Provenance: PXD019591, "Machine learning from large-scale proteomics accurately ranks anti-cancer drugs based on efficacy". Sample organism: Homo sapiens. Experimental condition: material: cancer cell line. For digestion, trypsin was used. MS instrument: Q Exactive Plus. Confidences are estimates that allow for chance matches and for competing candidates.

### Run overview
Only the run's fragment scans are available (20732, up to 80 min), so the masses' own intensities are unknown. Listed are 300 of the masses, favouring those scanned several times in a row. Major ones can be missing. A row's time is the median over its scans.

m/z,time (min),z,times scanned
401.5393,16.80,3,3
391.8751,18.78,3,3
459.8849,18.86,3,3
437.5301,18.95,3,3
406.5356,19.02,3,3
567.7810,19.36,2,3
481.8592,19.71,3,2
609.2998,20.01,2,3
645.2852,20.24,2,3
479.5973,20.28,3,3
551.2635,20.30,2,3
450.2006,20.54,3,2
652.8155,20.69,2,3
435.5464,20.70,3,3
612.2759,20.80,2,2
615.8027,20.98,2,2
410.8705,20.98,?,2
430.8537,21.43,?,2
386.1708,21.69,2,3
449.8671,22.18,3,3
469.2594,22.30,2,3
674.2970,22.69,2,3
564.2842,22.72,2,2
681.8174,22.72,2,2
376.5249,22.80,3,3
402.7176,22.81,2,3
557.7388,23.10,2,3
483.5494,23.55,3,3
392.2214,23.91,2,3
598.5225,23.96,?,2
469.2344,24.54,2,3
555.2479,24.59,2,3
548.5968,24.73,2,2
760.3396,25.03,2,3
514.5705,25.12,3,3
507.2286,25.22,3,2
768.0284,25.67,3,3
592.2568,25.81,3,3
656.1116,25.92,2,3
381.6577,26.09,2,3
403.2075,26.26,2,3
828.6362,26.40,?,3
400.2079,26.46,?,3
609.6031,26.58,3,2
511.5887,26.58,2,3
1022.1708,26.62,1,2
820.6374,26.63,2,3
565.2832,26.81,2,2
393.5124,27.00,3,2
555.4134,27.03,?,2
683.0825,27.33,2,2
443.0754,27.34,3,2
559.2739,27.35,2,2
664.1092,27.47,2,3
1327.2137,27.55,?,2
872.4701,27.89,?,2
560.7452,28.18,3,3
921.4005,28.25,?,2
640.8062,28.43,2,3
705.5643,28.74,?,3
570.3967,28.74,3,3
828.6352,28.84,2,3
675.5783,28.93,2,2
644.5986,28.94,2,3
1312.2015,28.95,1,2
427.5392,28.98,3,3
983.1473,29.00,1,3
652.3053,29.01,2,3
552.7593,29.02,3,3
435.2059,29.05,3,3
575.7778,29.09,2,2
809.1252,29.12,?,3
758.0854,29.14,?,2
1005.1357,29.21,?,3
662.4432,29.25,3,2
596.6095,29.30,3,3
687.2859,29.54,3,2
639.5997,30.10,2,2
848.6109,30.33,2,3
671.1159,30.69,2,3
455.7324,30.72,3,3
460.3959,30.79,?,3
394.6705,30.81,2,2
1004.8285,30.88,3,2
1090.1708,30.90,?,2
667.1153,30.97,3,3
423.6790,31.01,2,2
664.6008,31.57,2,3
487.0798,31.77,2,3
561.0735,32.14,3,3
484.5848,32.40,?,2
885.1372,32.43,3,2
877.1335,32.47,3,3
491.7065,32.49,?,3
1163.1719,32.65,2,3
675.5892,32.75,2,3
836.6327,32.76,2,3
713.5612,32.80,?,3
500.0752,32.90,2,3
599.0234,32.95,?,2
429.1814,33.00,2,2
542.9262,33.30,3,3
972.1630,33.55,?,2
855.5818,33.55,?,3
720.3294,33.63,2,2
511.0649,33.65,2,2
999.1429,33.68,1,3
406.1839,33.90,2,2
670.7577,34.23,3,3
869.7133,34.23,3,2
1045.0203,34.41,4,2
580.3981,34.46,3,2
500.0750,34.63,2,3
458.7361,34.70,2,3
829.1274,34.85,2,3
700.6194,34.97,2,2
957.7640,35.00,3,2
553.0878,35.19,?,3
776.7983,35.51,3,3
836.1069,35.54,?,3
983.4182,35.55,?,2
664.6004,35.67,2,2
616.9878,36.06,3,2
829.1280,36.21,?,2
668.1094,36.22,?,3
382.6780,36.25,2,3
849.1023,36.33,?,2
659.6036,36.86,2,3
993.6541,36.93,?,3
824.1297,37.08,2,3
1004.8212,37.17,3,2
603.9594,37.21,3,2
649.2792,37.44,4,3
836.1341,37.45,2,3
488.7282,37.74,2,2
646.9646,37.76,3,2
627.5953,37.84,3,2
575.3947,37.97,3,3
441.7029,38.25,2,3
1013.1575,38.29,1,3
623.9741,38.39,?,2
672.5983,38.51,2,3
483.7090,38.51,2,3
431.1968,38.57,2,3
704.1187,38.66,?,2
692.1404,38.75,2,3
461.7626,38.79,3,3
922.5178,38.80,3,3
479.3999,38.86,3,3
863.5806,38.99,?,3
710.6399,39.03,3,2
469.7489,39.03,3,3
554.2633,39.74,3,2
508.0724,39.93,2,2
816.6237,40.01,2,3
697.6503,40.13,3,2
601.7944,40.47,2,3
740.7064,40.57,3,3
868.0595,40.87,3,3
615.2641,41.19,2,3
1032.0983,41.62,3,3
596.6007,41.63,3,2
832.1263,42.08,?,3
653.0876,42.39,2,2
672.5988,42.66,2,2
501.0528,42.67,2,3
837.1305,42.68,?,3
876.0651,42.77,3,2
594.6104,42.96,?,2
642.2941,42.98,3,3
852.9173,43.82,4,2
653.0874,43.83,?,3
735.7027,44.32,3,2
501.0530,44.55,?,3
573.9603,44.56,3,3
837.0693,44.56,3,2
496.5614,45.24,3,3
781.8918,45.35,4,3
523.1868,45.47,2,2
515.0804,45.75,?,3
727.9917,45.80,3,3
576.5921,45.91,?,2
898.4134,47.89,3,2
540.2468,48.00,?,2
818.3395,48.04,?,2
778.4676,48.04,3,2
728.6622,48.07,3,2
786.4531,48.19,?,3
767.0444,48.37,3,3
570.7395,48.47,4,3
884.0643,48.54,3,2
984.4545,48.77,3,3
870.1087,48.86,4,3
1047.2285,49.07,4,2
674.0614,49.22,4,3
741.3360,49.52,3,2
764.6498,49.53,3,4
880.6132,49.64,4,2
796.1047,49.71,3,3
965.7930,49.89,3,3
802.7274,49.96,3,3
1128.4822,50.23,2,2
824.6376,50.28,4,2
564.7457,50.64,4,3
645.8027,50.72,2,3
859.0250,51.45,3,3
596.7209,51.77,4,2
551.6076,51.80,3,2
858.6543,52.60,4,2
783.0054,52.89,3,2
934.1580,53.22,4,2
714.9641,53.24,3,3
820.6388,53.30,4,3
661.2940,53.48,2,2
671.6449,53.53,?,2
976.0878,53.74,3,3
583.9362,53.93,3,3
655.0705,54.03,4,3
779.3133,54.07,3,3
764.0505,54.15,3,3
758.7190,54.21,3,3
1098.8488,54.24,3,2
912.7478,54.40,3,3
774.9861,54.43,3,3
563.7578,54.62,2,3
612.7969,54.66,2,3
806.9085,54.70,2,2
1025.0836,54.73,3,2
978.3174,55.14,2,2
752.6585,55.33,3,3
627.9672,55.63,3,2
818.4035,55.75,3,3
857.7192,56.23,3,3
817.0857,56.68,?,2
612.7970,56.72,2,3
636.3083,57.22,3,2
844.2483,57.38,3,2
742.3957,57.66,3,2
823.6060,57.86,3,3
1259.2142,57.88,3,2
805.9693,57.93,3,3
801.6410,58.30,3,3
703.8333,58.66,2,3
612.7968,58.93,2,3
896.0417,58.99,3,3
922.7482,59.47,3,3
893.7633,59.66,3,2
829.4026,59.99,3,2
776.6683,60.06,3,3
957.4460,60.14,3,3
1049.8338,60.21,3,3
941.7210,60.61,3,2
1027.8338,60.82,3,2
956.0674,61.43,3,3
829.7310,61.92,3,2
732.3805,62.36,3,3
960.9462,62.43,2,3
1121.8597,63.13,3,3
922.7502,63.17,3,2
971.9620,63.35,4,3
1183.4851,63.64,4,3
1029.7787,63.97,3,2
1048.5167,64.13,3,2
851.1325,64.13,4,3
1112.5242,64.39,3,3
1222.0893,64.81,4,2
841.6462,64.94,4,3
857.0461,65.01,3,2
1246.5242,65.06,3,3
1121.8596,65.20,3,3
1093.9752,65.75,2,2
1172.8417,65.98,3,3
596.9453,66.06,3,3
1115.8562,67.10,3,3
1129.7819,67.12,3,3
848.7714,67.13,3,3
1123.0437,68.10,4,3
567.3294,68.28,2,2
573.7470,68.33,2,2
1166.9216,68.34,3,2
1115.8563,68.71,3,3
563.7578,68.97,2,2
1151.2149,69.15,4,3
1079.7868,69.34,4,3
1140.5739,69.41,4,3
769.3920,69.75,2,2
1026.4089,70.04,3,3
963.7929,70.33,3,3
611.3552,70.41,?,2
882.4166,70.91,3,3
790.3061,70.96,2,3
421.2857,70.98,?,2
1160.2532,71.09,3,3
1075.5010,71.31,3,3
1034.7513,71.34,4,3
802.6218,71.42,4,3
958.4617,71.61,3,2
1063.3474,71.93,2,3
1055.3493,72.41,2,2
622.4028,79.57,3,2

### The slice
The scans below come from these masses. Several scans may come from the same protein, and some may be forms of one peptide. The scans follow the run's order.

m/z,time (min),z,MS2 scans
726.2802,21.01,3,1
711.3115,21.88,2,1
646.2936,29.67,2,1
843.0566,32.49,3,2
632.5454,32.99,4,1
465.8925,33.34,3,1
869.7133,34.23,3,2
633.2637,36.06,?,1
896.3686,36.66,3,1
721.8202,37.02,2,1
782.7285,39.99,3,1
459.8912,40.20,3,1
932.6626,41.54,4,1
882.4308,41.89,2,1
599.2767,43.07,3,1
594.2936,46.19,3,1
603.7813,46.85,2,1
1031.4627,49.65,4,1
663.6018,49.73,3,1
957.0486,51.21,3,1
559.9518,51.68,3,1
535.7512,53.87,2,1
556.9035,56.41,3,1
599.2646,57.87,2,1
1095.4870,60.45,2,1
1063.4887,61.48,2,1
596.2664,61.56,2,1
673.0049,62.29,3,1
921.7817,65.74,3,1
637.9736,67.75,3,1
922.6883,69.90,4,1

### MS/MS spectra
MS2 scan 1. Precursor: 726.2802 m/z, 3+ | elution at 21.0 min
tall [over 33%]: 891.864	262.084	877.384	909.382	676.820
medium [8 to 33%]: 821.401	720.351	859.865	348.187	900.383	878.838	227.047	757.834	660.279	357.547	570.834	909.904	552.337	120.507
Rank 1: TC(cam)SS(ph)M(ox)TSHGSSHTSGVESGGK - 25%; or TC(cam)S(ph)SM(ox)TSHGSSHTSGVESGGK - 20%; or TC(cam)SSM(ox)TS(ph)HGSSHTSGVESGGK - 15%; or TC(cam)SSM(ox)TSHGS(ph)SHTSGVESGGK - 15%
Fragment annotation under the best match:
m/z 262.084: b2
m/z 348.187: y4
m/z 720.351: y8
m/z 757.834: y16^2
m/z 821.401: y9
m/z 909.382: y19-H3PO4^2

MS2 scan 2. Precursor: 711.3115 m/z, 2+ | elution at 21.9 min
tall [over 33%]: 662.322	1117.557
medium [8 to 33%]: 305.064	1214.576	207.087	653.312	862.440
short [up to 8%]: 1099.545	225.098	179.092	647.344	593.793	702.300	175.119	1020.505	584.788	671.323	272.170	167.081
Rank 1: HS(ph)PSASQSGSQLR - 99%
Fragment annotation:
m/z 175.119: y1
m/z 207.087: b2-H3PO4
m/z 305.064: b2
m/z 593.793: y12-H3PO4^2
m/z 647.344: y6
m/z 662.322: precursor-H3PO4^2
m/z 702.300: precursor-H2O^2
m/z 862.440: y8
m/z 1020.505: y10
m/z 1099.545: y11-H2O
m/z 1117.557: y11

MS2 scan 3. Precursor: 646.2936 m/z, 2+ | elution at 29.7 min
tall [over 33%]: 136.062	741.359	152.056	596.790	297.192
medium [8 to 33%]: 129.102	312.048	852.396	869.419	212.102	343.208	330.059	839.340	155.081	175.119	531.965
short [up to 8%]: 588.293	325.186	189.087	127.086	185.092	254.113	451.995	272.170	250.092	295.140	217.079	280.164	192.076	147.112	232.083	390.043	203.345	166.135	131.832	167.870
Rank 1: GPGLQGGSAGS(ph)PAR - 70%; or GPGLQGGS(ph)AGSPAR - 20%
Fragment annotation under the best match:
m/z 127.086: a2
m/z 155.081: b2
m/z 175.119: y1
m/z 212.102: b3
m/z 297.192: a4
m/z 325.186: b4
m/z 343.208: y3
m/z 741.359: y9-H3PO4
m/z 839.340: y9
m/z 869.419: y10-H3PO4

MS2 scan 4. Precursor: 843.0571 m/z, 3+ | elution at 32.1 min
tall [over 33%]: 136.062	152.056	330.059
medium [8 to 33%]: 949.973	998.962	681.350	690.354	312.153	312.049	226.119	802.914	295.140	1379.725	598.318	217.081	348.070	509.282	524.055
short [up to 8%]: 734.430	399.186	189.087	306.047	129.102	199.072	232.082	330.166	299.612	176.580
Rank 1: DTLSNPQS(ph)PQPSPYNSPKPQHK - 90%
Fragment annotation:
m/z 129.102: y1-H2O
m/z 189.087: a2
m/z 199.072: b2-H2O
m/z 217.081: b2
m/z 226.119: PQ internal
m/z 312.153: b3-H2O
m/z 330.166: b3
m/z 399.186: b4-H2O
m/z 509.282: y4
m/z 598.318: y10^2
m/z 681.350: y12-H2O^2
m/z 690.354: y12^2
m/z 734.430: y6
m/z 802.914: y14^2
m/z 949.973: y17-H3PO4^2
m/z 998.962: y17^2
m/z 1379.725: y12

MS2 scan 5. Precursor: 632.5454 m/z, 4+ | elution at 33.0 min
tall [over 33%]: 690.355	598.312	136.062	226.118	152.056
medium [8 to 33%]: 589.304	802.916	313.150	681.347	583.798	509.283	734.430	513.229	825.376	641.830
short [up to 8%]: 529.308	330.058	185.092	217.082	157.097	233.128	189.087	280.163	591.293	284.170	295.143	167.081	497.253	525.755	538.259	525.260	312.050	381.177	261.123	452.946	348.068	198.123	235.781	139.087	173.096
Same neutral mass as scan 4, at another charge. A modification may sit on another residue here, which would move the fragments between the two sites. Recurring here: scan 4's b2, y4, y6, y10^2, y12^2 and y14^2.
Rank 1: DTLS(ph)NPQSPQPSPYNSPKPQHK - 65%; or DTLSNPQS(ph)PQPSPYNSPKPQHK - 25%
Fragment annotation under the best match:
m/z 157.097: SP-CO internal
m/z 167.081: SP-H2O internal
m/z 185.092: SP internal
m/z 189.087: a2
m/z 198.123: PQ-CO internal
m/z 217.082: b2
m/z 226.118: PQ internal
m/z 233.128: PY-CO internal
m/z 261.123: PY internal
m/z 284.170: y2
m/z 313.150: PQS internal
m/z 509.283: y4
m/z 513.229: b5-H3PO4
m/z 538.259: PQSPQ internal
m/z 589.304: y10-H2O^2
m/z 598.312: y10^2
m/z 641.830: y11^2
m/z 681.347: y12-H2O^2
m/z 690.355: y12^2
m/z 734.430: y6
m/z 802.916: y14^2
m/z 825.376: b8-H3PO4

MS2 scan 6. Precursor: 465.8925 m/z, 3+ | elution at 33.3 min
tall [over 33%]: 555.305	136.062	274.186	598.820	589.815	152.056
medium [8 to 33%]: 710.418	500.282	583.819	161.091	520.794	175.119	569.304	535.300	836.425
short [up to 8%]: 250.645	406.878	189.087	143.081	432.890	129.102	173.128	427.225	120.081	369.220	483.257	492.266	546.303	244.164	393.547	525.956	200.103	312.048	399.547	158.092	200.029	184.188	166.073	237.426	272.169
Rank 1: TSS(ph)SSRPLPEVR - 98%
Fragment annotation:
m/z 158.092: y1-NH3
m/z 161.091: a2
m/z 175.119: y1
m/z 189.087: b2
m/z 250.645: y4^2
m/z 274.186: y2
m/z 483.257: y4-NH3
m/z 500.282: y4
m/z 520.794: y9^2
m/z 555.305: y10-H3PO4^2
m/z 598.820: y11-H3PO4^2
m/z 710.418: y6

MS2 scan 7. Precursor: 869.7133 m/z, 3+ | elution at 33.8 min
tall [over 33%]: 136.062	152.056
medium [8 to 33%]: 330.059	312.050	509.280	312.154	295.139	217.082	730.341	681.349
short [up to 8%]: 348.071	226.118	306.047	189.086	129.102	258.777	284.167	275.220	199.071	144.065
Rank 1: DTLSNPQS(ph)PQPSPYNS(ph)PKPQHK - 25%; or DTLSNPQS(ph)PQPS(ph)PYNSPKPQHK - 25%
Fragment annotation under the best match:
m/z 129.102: y1-H2O
m/z 189.086: a2
m/z 199.071: b2-H2O
m/z 217.082: b2
m/z 284.167: y2
m/z 312.154: b3-H2O
m/z 509.280: y4
m/z 681.349: y12-H3PO4^2
m/z 730.341: y12^2

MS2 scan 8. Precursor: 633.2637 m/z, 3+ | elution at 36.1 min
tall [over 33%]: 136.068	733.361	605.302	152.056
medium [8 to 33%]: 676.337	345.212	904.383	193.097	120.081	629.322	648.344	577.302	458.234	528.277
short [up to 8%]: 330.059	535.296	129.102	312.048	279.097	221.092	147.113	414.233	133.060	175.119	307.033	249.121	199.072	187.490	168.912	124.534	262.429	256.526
Rank 1: RAETFAGYDC(cam)TNS(ph)PTK - 98%
Fragment annotation:
m/z 120.081: imm F
m/z 129.102: y1-H2O
m/z 147.113: y1
m/z 193.097: GY-CO internal
m/z 221.092: GY internal
m/z 249.121: TF internal
m/z 279.097: YD internal
m/z 345.212: y3
m/z 414.233: y4-H3PO4
m/z 458.234: b4
m/z 528.277: y5-H3PO4
m/z 605.302: b5
m/z 629.322: y6-H3PO4
m/z 648.344: a6
m/z 676.337: b6
m/z 733.361: b7
m/z 904.383: y8-H3PO4

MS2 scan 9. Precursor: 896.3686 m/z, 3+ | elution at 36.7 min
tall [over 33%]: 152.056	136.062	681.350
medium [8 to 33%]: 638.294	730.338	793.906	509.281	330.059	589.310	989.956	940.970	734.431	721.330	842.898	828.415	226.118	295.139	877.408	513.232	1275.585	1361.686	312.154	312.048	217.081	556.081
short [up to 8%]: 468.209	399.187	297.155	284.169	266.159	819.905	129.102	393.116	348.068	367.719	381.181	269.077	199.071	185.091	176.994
Relative to scan 4, this peptide measures about 159.93 Da heavier. Shared peaks include scan 4's b2, y4 and y6.
Rank 1: DTLS(ph)NPQS(ph)PQPSPYNS(ph)PKPQHK - 85%
Fragment annotation:
m/z 129.102: y1-H2O
m/z 185.091: PS internal
m/z 199.071: b2-H2O
m/z 217.081: b2
m/z 226.118: PQ internal
m/z 266.159: y2-H2O
m/z 284.169: y2
m/z 312.154: b3-H2O
m/z 367.719: y6^2
m/z 393.116: PQS(ph) internal
m/z 399.187: b4-H3PO4
m/z 509.281: y4
m/z 513.232: b5-H3PO4
m/z 589.310: y10-H3PO4^2
m/z 638.294: y10^2
m/z 681.350: y12-H3PO4^2
m/z 721.330: y12-H2O^2
m/z 730.338: y12^2
m/z 734.431: y6
m/z 793.906: y14-H3PO4^2
m/z 842.898: y14^2
m/z 877.408: y15-H3PO4^2
m/z 989.956: y17-H3PO4^2
m/z 1275.585: y10
m/z 1361.686: y12-H3PO4

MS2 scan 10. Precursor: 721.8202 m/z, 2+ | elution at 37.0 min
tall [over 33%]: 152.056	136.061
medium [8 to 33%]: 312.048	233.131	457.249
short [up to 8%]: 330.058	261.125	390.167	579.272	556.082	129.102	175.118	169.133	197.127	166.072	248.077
Rank 1: M(ox)LETLSQS(ph)PQGR - 35%; or M(ox)LETLS(ph)QSPQGR - 15%; or M(ox)LET(ph)LSQSPQGR - 5%
Fragment annotation under the best match:
m/z 175.118: y1
m/z 197.127: b2-CH4SO
m/z 233.131: a2
m/z 261.125: b2
m/z 390.167: b3
m/z 457.249: y4

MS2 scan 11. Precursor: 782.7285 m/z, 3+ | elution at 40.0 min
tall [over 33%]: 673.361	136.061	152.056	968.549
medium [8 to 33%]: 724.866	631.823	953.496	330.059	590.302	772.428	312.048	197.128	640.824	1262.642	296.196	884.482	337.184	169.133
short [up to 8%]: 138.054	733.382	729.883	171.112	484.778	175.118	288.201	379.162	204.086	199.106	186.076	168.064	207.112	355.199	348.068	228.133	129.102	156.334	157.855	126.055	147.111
Rank 1: RKELEEVS(ph)PETPVVPATTQR - 85%
Fragment annotation:
m/z 169.133: PV-CO internal
m/z 171.112: TP-CO internal
m/z 175.118: y1
m/z 197.128: PV internal
m/z 199.106: TP internal
m/z 296.196: PVV internal
m/z 337.184: y6^2
m/z 484.778: y9^2
m/z 590.302: b10-H3PO4^2
m/z 640.824: b11-H3PO4^2
m/z 673.361: y6
m/z 772.428: y7
m/z 884.482: b7
m/z 953.496: b8-H3PO4
m/z 968.549: y9

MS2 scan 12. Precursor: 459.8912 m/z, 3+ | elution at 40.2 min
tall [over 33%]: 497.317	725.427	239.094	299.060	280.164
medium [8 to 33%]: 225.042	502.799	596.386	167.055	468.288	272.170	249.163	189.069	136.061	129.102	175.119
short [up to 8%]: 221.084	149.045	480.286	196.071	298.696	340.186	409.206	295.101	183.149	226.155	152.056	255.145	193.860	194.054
Rank 1: MGSS(ph)PLEVPKPR - 95%
Fragment annotation:
m/z 175.119: y1
m/z 189.069: b2
m/z 226.155: PK internal
m/z 249.163: y4^2
m/z 255.145: y2-NH3
m/z 272.170: y2
m/z 298.696: y5^2
m/z 340.186: PLE internal
m/z 468.288: y8^2
m/z 480.286: y4-NH3
m/z 497.317: y4
m/z 502.799: y9-H3PO4^2
m/z 596.386: y5
m/z 725.427: y6

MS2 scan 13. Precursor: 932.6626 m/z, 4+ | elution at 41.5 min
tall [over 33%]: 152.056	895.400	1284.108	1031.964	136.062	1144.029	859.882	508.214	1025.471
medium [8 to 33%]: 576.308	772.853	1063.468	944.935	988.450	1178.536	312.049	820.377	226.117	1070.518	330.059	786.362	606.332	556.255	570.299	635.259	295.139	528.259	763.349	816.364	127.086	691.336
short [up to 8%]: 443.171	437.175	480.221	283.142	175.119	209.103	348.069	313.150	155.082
Rank 1: GPQC(cam)LPSDHAPLS(ph)PQSSVASSGSGGSEHLEDQTTAR - 95%
Fragment annotation:
m/z 127.086: a2
m/z 155.082: b2
m/z 175.119: y1
m/z 209.103: HA internal
m/z 226.117: PQ internal
m/z 283.142: b3
m/z 295.139: PQS-H2O internal
m/z 313.150: PQS internal
m/z 437.175: PSDH internal
m/z 443.171: b4
m/z 508.214: PSDHA internal
m/z 528.259: a5
m/z 556.255: b5
m/z 576.308: y5
m/z 691.336: y6
m/z 763.349: y23^3
m/z 772.853: y15^2
m/z 816.364: y16^2
m/z 820.377: y7
m/z 859.882: y17^2
m/z 895.400: y18^2
m/z 944.935: y19^2
m/z 988.450: y20^2
m/z 1031.964: y21^2
m/z 1063.468: b10
m/z 1070.518: y9
m/z 1144.029: b24-H3PO4^2
m/z 1284.108: y26-H3PO4^2

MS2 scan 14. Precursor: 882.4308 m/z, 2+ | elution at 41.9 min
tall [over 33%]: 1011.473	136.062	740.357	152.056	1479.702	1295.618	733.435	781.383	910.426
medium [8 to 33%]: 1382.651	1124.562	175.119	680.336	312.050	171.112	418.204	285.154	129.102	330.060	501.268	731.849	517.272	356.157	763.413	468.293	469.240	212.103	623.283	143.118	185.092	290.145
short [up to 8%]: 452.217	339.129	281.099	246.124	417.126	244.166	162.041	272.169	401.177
Rank 1: VANPSGNLTETYVQDR - 99%
Fragment annotation:
m/z 143.118: a2
m/z 171.112: b2
m/z 175.119: y1
m/z 185.092: PS internal
m/z 212.103: NP internal
m/z 285.154: b3
m/z 290.145: y2
m/z 356.157: NPSG internal
m/z 401.177: y3-NH3
m/z 418.204: y3
m/z 452.217: b5-NH3
m/z 469.240: b5
m/z 517.272: y4
m/z 623.283: b7-NH3
m/z 680.336: y5
m/z 731.849: y13-NH3^2
m/z 740.357: y13^2
m/z 781.383: y6
m/z 910.426: y7
m/z 1011.473: y8
m/z 1124.562: y9
m/z 1295.618: y11
m/z 1382.651: y12
m/z 1479.702: y13

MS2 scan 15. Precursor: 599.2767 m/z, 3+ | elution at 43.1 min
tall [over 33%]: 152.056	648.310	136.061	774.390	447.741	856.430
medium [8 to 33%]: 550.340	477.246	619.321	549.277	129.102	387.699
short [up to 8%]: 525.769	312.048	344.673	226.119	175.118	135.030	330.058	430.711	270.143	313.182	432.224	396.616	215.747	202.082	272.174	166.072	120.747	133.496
Rank 1: KPS(ph)VGVPPPAS(ph)PSYPR - 90%
Fragment annotation:
m/z 175.118: y1
m/z 272.174: y2
m/z 344.673: y6-H3PO4^2
m/z 477.246: y9-H3PO4^2
m/z 525.769: y10-H3PO4^2
m/z 550.340: b6-H3PO4
m/z 619.321: y5
m/z 648.310: b6
m/z 856.430: y8-H3PO4

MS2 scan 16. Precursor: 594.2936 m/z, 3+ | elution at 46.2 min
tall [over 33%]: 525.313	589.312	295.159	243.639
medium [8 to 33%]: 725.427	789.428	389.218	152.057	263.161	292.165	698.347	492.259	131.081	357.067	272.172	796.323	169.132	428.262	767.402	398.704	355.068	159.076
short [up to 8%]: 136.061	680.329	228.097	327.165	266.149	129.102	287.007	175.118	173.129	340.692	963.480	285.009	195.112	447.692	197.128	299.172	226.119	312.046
Rank 1: SAS(ph)VNKEPVSLPGIM(ox)R - 95%
Fragment annotation:
m/z 131.081: a2
m/z 159.076: b2
m/z 175.118: y1
m/z 228.097: b3-H3PO4
m/z 263.161: y5-CH4SO^2
m/z 295.159: y5^2
m/z 327.165: b4-H3PO4
m/z 428.262: y4-CH4SO
m/z 492.259: y4
m/z 525.313: y5-CH4SO
m/z 589.312: y5
m/z 698.347: b7-H3PO4
m/z 725.427: y7-CH4SO
m/z 789.428: y7
m/z 796.323: b7

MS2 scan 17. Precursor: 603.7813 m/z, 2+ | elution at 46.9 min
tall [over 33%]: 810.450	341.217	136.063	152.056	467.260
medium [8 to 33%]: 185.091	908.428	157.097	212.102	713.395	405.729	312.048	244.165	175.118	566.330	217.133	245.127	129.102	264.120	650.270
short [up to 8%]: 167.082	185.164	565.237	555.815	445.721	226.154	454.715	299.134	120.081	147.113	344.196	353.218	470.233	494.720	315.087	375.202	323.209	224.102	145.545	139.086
Rank 1: SPNPFVGS(ph)PPK - 99%
Fragment annotation:
m/z 120.081: imm F
m/z 129.102: y1-H2O
m/z 147.113: y1
m/z 157.097: a2
m/z 167.082: b2-H2O
m/z 185.091: b2
m/z 212.102: PN internal
m/z 217.133: PF-CO internal
m/z 226.154: y2-H2O
m/z 244.165: y2
m/z 245.127: PF internal
m/z 299.134: b3
m/z 323.209: y3-H2O
m/z 341.217: y3
m/z 344.196: PFV internal
m/z 405.729: y8-H3PO4^2
m/z 454.715: y8^2
m/z 467.260: y5-H3PO4
m/z 565.237: y5
m/z 566.330: y6-H3PO4
m/z 713.395: y7-H3PO4
m/z 810.450: y8-H3PO4
m/z 908.428: y8

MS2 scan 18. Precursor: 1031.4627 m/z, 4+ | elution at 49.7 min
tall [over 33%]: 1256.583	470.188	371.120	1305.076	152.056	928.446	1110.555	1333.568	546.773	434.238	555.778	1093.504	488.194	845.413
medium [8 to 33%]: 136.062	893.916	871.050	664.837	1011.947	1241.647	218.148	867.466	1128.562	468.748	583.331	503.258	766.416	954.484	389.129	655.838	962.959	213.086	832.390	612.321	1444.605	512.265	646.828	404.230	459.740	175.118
Rank 1: RPPSQSLTSSSLSSPDIFDS(ph)PS(ph)PEEDKEEHISLAHR - 80%
Fragment annotation:
m/z 175.118: y1
m/z 434.238: b8^2
m/z 468.748: b9-H2O^2
m/z 512.265: b10-H2O^2
m/z 555.778: b11-H2O^2
m/z 583.331: y5
m/z 612.321: b12-H2O^2
m/z 655.838: b13-H2O^2
m/z 664.837: b13^2
m/z 766.416: b7
m/z 845.413: y14^2
m/z 867.466: b8
m/z 928.446: y16-H3PO4^2
m/z 1011.947: y17-H3PO4^2
m/z 1110.555: b11-H2O
m/z 1128.562: b11
m/z 1241.647: b12

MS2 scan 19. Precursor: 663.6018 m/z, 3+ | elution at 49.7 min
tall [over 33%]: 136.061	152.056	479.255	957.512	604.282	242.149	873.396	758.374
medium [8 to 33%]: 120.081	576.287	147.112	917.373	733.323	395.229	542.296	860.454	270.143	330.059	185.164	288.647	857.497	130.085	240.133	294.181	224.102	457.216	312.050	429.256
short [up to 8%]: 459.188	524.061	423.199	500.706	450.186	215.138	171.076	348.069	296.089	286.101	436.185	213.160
Rank 1: GGREGFES(ph)DTDSEFTFK - 98%
Fragment annotation:
m/z 120.081: imm F
m/z 130.085: y1-NH3
m/z 147.112: y1
m/z 294.181: y2
m/z 395.229: y3
m/z 457.216: b5
m/z 459.188: b9-H3PO4^2
m/z 542.296: y4
m/z 576.287: a6
m/z 604.282: b6
m/z 733.323: b7
m/z 758.374: y6
m/z 873.396: y7
m/z 917.373: b9-H3PO4

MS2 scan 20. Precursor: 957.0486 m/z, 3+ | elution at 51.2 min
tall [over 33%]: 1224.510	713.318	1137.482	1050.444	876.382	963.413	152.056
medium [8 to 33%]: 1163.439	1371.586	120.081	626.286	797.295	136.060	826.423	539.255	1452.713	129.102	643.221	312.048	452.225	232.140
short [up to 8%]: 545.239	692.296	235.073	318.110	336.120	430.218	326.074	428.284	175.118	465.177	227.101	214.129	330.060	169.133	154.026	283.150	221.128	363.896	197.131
Rank 1: RGS(ph)FDATGSGFSM(ox)TFSSSSYSSSGYGR - 99%
Fragment annotation:
m/z 120.081: imm F
m/z 175.118: y1
m/z 214.129: b2
m/z 232.140: y2
m/z 235.073: SM(ox) internal
m/z 283.150: b3-H3PO4
m/z 318.110: SM(ox)T-H2O internal
m/z 336.120: SM(ox)T internal
m/z 430.218: b4-H3PO4
m/z 452.225: y4
m/z 539.255: y5
m/z 545.239: b5-H3PO4
m/z 626.286: y6
m/z 643.221: b5
m/z 713.318: y7
m/z 797.295: b7-H2O
m/z 876.382: y8
m/z 963.413: y9
m/z 1050.444: y10
m/z 1137.482: y11
m/z 1163.439: b11
m/z 1224.510: y12
m/z 1371.586: y13

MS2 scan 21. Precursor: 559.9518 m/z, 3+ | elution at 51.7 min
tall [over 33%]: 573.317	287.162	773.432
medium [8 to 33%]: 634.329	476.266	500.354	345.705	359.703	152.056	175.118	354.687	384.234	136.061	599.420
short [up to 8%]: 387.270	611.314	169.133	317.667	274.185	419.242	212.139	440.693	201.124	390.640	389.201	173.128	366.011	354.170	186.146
Rank 1: AS(ph)VNKEPVSLPGIMR - 99%
Fragment annotation:
m/z 173.128: SL-CO internal
m/z 175.118: y1
m/z 201.124: SL internal
m/z 287.162: y5^2
m/z 354.687: b7-H3PO4^2
m/z 419.242: y3
m/z 476.266: y4
m/z 573.317: y5
m/z 611.314: b6-H3PO4
m/z 773.432: y7

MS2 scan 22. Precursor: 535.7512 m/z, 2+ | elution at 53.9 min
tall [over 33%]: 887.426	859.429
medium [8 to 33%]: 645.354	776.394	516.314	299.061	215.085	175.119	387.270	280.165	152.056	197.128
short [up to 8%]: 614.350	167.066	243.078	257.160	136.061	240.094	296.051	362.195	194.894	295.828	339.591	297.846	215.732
Rank 1: IT(ph)MEELVR - 99%
Fragment annotation:
m/z 175.119: y1
m/z 197.128: b2-H3PO4
m/z 257.160: y2-NH3
m/z 387.270: y3
m/z 516.314: y4
m/z 645.354: y5
m/z 776.394: y6
m/z 859.429: y7-H3PO4

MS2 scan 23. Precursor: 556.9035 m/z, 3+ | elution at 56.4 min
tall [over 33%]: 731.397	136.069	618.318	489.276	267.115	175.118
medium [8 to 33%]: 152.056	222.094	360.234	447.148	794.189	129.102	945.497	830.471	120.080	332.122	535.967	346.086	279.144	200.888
Rank 1: MYS(ph)FDDVLEEGKR - 75%; or MY(ph)SFDDVLEEGKR - 20%
Fragment annotation under the best match:
m/z 120.080: imm F
m/z 175.118: y1
m/z 267.115: a2
m/z 360.234: y3
m/z 489.276: y4
m/z 618.318: y5
m/z 731.397: y6
m/z 830.471: y7
m/z 945.497: y8

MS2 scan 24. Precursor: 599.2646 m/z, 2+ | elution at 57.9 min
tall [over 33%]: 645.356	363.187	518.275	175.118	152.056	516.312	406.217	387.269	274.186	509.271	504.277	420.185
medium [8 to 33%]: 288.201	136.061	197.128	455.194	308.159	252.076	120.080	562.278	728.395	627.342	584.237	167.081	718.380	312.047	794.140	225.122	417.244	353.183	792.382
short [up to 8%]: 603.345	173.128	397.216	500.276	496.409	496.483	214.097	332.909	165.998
Relative to scan 22, the neutral mass is about 127.03 Da heavier. Recurring here: that scan's y1, y3, y4 and y5.
Rank 1: (pyro)-QIT(ph)M(ox)EELVR - 99%
Fragment annotation:
m/z 175.118: y1
m/z 197.128: a2
m/z 225.122: b2
m/z 274.186: y2
m/z 308.159: b3-H3PO4
m/z 387.269: y3
m/z 455.194: b4-H3PO4
m/z 516.312: y4
m/z 584.237: b5-H3PO4
m/z 627.342: y5-H2O
m/z 645.356: y5
m/z 728.395: y6-CH4SO
m/z 792.382: y6

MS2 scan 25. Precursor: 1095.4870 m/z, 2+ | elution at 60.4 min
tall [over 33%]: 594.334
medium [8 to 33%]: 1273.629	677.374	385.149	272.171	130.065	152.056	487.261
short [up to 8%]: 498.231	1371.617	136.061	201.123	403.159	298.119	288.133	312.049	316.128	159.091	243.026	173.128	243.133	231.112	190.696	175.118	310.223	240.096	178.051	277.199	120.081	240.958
Rank 1: EWSLESSPAQNWT(ph)PPQPR - 90%
Fragment annotation:
m/z 159.091: imm W
m/z 173.128: SL-CO internal
m/z 175.118: y1
m/z 201.123: SL internal
m/z 243.133: LE internal
m/z 272.171: y2
m/z 288.133: a2
m/z 298.119: b2-H2O
m/z 316.128: b2
m/z 385.149: b3-H2O
m/z 403.159: b3
m/z 498.231: b4-H2O
m/z 594.334: y5
m/z 677.374: y6-H3PO4
m/z 1273.629: y11-H3PO4
m/z 1371.617: y11

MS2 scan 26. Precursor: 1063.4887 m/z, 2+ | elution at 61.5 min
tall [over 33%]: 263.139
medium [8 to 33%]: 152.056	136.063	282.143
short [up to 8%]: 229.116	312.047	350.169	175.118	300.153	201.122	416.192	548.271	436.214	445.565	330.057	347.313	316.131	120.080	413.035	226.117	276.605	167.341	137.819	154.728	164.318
Rank 1: EVAATEEDVTRLPS(ph)PTSPF - 60%; or EVAATEEDVT(ph)RLPSPTSPF - 10%
Fragment annotation under the best match:
m/z 120.080: imm F
m/z 201.122: a2
m/z 229.116: b2
m/z 263.139: y2
m/z 282.143: b3-H2O
m/z 300.153: b3
m/z 350.169: y3
m/z 548.271: y5

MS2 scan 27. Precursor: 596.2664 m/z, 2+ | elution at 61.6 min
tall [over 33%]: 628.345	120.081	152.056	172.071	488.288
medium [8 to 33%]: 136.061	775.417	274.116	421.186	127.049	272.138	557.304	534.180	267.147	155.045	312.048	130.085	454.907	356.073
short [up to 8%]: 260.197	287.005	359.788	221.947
Rank 1: GNFFAS(ph)PMLK - 99%
Fragment annotation:
m/z 120.081: imm F
m/z 130.085: y1-NH3
m/z 155.045: b2-NH3
m/z 172.071: b2
m/z 260.197: y2
m/z 488.288: y4
m/z 557.304: y5-H3PO4
m/z 628.345: y6-H3PO4
m/z 775.417: y7-H3PO4

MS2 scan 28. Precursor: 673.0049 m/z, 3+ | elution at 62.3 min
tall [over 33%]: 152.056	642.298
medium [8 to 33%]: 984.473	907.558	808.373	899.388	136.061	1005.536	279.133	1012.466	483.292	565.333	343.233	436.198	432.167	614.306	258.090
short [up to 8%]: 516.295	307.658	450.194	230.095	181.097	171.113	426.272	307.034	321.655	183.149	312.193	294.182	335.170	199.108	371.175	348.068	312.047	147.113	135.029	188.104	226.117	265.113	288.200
Rank 1: DRC(cam)PLPC(cam)IPTLIGT(ph)PVK - 98%
Fragment annotation:
m/z 147.113: y1
m/z 265.113: b4^2
m/z 294.182: IPT-H2O internal
m/z 312.193: IPT internal
m/z 321.655: b5^2
m/z 343.233: y3
m/z 371.175: C(cam)PL internal
m/z 426.272: y4-H3PO4
m/z 432.167: b3
m/z 450.194: b7^2
m/z 483.292: y5-H3PO4
m/z 614.306: a5
m/z 642.298: b5
m/z 899.388: b7
m/z 907.558: y9-H3PO4
m/z 984.473: a8
m/z 1005.536: y9
m/z 1012.466: b8

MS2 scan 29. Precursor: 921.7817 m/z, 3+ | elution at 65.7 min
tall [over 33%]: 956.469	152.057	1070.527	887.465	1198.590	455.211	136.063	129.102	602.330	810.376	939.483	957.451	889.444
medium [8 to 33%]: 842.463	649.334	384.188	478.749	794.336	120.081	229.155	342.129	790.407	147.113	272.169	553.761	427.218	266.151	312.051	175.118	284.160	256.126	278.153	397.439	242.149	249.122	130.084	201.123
Rank 1: (pyro)-QTELFAHFIQPSAQKS(ph)PTSPLNMK - 95%; or (pyro)-QTELFAHFIQPS(ph)AQKSPTSPLNMK - 5%
Fragment annotation under the best match:
m/z 120.081: imm F
m/z 129.102: y1-H2O
m/z 130.084: y1-NH3
m/z 147.113: y1
m/z 242.149: IQ internal
m/z 278.153: y2
m/z 342.129: b3
m/z 384.188: QPSA internal
m/z 427.218: a4
m/z 455.211: b4
m/z 478.749: y9-H3PO4^2
m/z 602.330: y5
m/z 790.407: y7
m/z 810.376: b7
m/z 887.465: y8
m/z 957.451: b8
m/z 1070.527: b9
m/z 1198.590: b10

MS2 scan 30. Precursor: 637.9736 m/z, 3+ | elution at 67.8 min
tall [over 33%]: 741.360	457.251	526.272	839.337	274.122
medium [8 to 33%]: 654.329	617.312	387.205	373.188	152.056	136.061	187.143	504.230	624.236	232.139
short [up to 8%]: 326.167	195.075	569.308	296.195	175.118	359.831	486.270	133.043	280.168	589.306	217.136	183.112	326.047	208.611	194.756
Rank 1: IC(cam)LVMLETLSQS(ph)PQGR - 99%
Fragment annotation:
m/z 133.043: imm C(cam)
m/z 175.118: y1
m/z 232.139: y2
m/z 274.122: b2
m/z 373.188: C(cam)LV internal
m/z 387.205: b3
m/z 457.251: y4
m/z 486.270: b4
m/z 504.230: C(cam)LVM internal
m/z 526.272: y5-H3PO4
m/z 617.312: b5
m/z 654.329: y6-H3PO4
m/z 741.360: y7-H3PO4
m/z 839.337: y7

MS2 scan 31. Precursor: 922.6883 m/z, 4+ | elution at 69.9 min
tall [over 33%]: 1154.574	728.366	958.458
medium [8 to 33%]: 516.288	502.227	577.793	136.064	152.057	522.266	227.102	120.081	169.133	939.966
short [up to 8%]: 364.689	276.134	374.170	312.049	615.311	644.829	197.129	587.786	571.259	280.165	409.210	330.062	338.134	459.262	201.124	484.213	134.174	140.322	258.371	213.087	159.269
Rank 1: SLPVHTS(ph)PQNMLMFQQPEFQLPVTEPDINNR - 50%; or SLPVHT(ph)SPQNMLMFQQPEFQLPVTEPDINNR - 10%
Fragment annotation under the best match:
m/z 120.081: imm F
m/z 169.133: PV-CO internal
m/z 197.129: PV internal
m/z 201.124: b2
m/z 213.087: PD internal
m/z 227.102: PE internal
m/z 276.134: FQ internal
m/z 280.165: b3-H2O
m/z 364.689: y6^2
m/z 374.170: PEF internal
m/z 502.227: QPEF internal
m/z 516.288: y4
m/z 522.266: b10-H3PO4^2
m/z 571.259: b10^2
m/z 577.793: y10^2
m/z 587.786: b11-H3PO4^2
m/z 615.311: PEFQL internal
m/z 728.366: y6
m/z 939.966: y16-H2O^2
m/z 958.458: y8
m/z 1154.574: y10

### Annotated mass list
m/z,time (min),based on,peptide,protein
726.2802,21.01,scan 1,TC(cam)SS(ph)M(ox)TSHGSSHTSGVESGGK (only a guess),"FRMD6, if the peptide is right"
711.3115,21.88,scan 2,HS(ph)PSASQSGSQLR,LMO7
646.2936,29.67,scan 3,GPGLQGGSAGS(ph)PAR (site uncertain),FLNA
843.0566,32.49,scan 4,DTLSNPQS(ph)PQPSPYNSPKPQHK,NEDD4L (or a close relative)
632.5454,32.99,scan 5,DTLS(ph)NPQSPQPSPYNSPKPQHK (site uncertain),NEDD4L (or a close relative)
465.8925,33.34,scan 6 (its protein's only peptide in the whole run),TSS(ph)SSRPLPEVR,SH3PXD2B (rests on one peptide)
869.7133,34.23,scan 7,DTLSNPQS(ph)PQPSPYNS(ph)PKPQHK (only a guess),"NEDD4L (or a close relative), if the peptide is right"
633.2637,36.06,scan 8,RAETFAGYDC(cam)TNS(ph)PTK,ARHGEF18
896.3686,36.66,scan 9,DTLS(ph)NPQS(ph)PQPSPYNS(ph)PKPQHK,NEDD4L (or a close relative)
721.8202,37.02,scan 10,M(ox)LETLSQS(ph)PQGR (only a guess),"PCBP1, if the peptide is right"
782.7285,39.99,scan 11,RKELEEVS(ph)PETPVVPATTQR,PLEC
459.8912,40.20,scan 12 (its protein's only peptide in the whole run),MGSS(ph)PLEVPKPR,MTMR14 (rests on one peptide)
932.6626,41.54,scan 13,GPQC(cam)LPSDHAPLS(ph)PQSSVASSGSGGSEHLEDQTTAR,SAMD4A
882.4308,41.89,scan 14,VANPSGNLTETYVQDR,FLNA
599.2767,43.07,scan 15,KPS(ph)VGVPPPAS(ph)PSYPR,NHSL3
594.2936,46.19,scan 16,SAS(ph)VNKEPVSLPGIM(ox)R,LMO7
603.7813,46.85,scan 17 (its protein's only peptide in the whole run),SPNPFVGS(ph)PPK,DAB2 (rests on one peptide)
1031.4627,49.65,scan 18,RPPSQSLTSSSLSSPDIFDS(ph)PS(ph)PEEDKEEHISLAHR (uncertain),"SH3KBP1, if the peptide is right"
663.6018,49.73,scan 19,GGREGFES(ph)DTDSEFTFK,LMO7
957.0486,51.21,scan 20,RGS(ph)FDATGSGFSM(ox)TFSSSSYSSSGYGR,PLEC
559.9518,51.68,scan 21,AS(ph)VNKEPVSLPGIMR,LMO7
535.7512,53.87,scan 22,IT(ph)MEELVR,PLEC
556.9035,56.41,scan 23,MYS(ph)FDDVLEEGKR (site uncertain),LMO7
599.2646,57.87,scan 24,(pyro)-QIT(ph)M(ox)EELVR,PLEC
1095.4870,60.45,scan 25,EWSLESSPAQNWT(ph)PPQPR,ARFGAP1
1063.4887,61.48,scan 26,EVAATEEDVTRLPS(ph)PTSPF (uncertain),"LMO7, if the peptide is right"
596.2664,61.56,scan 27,GNFFAS(ph)PMLK,RACGAP1
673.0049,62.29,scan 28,DRC(cam)PLPC(cam)IPTLIGT(ph)PVK,RACGAP1
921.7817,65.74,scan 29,(pyro)-QTELFAHFIQPSAQKS(ph)PTSPLNMK (site uncertain),SMARCA1
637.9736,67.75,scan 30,IC(cam)LVMLETLSQS(ph)PQGR,PCBP1
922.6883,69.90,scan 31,SLPVHTS(ph)PQNMLMFQQPEFQLPVTEPDINNR (only a guess),"SAMD4A, if the peptide is right"

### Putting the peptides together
- Scans 2, 16, 19, 21 and 23: 5 peptides of LIM domain only protein 7 (LMO7, Q8WWI1). These scans cover residues 269-285, 803-815, 1491-1506 and 1592-1604 of its 1683 residues. Scan 26 may belong here too.
- Scans 3 and 14: 2 peptides of Filamin-A (FLNA, P21333). These scans cover residues 1074-1087 and 1297-1312 of its 2647 residues.
- Scans 11, 20, 22 and 24: 4 peptides of Plectin (PLEC, Q15149). These scans cover residues 142-161, 4028-4036 and 4640-4666 of its 4684 residues.
- Scans 27 and 28: 2 peptides of Rac GTPase-activating protein 1 (RACGAP1, Q9H0H5). These scans cover residues 329-345 and 623-632 of its 632 residues.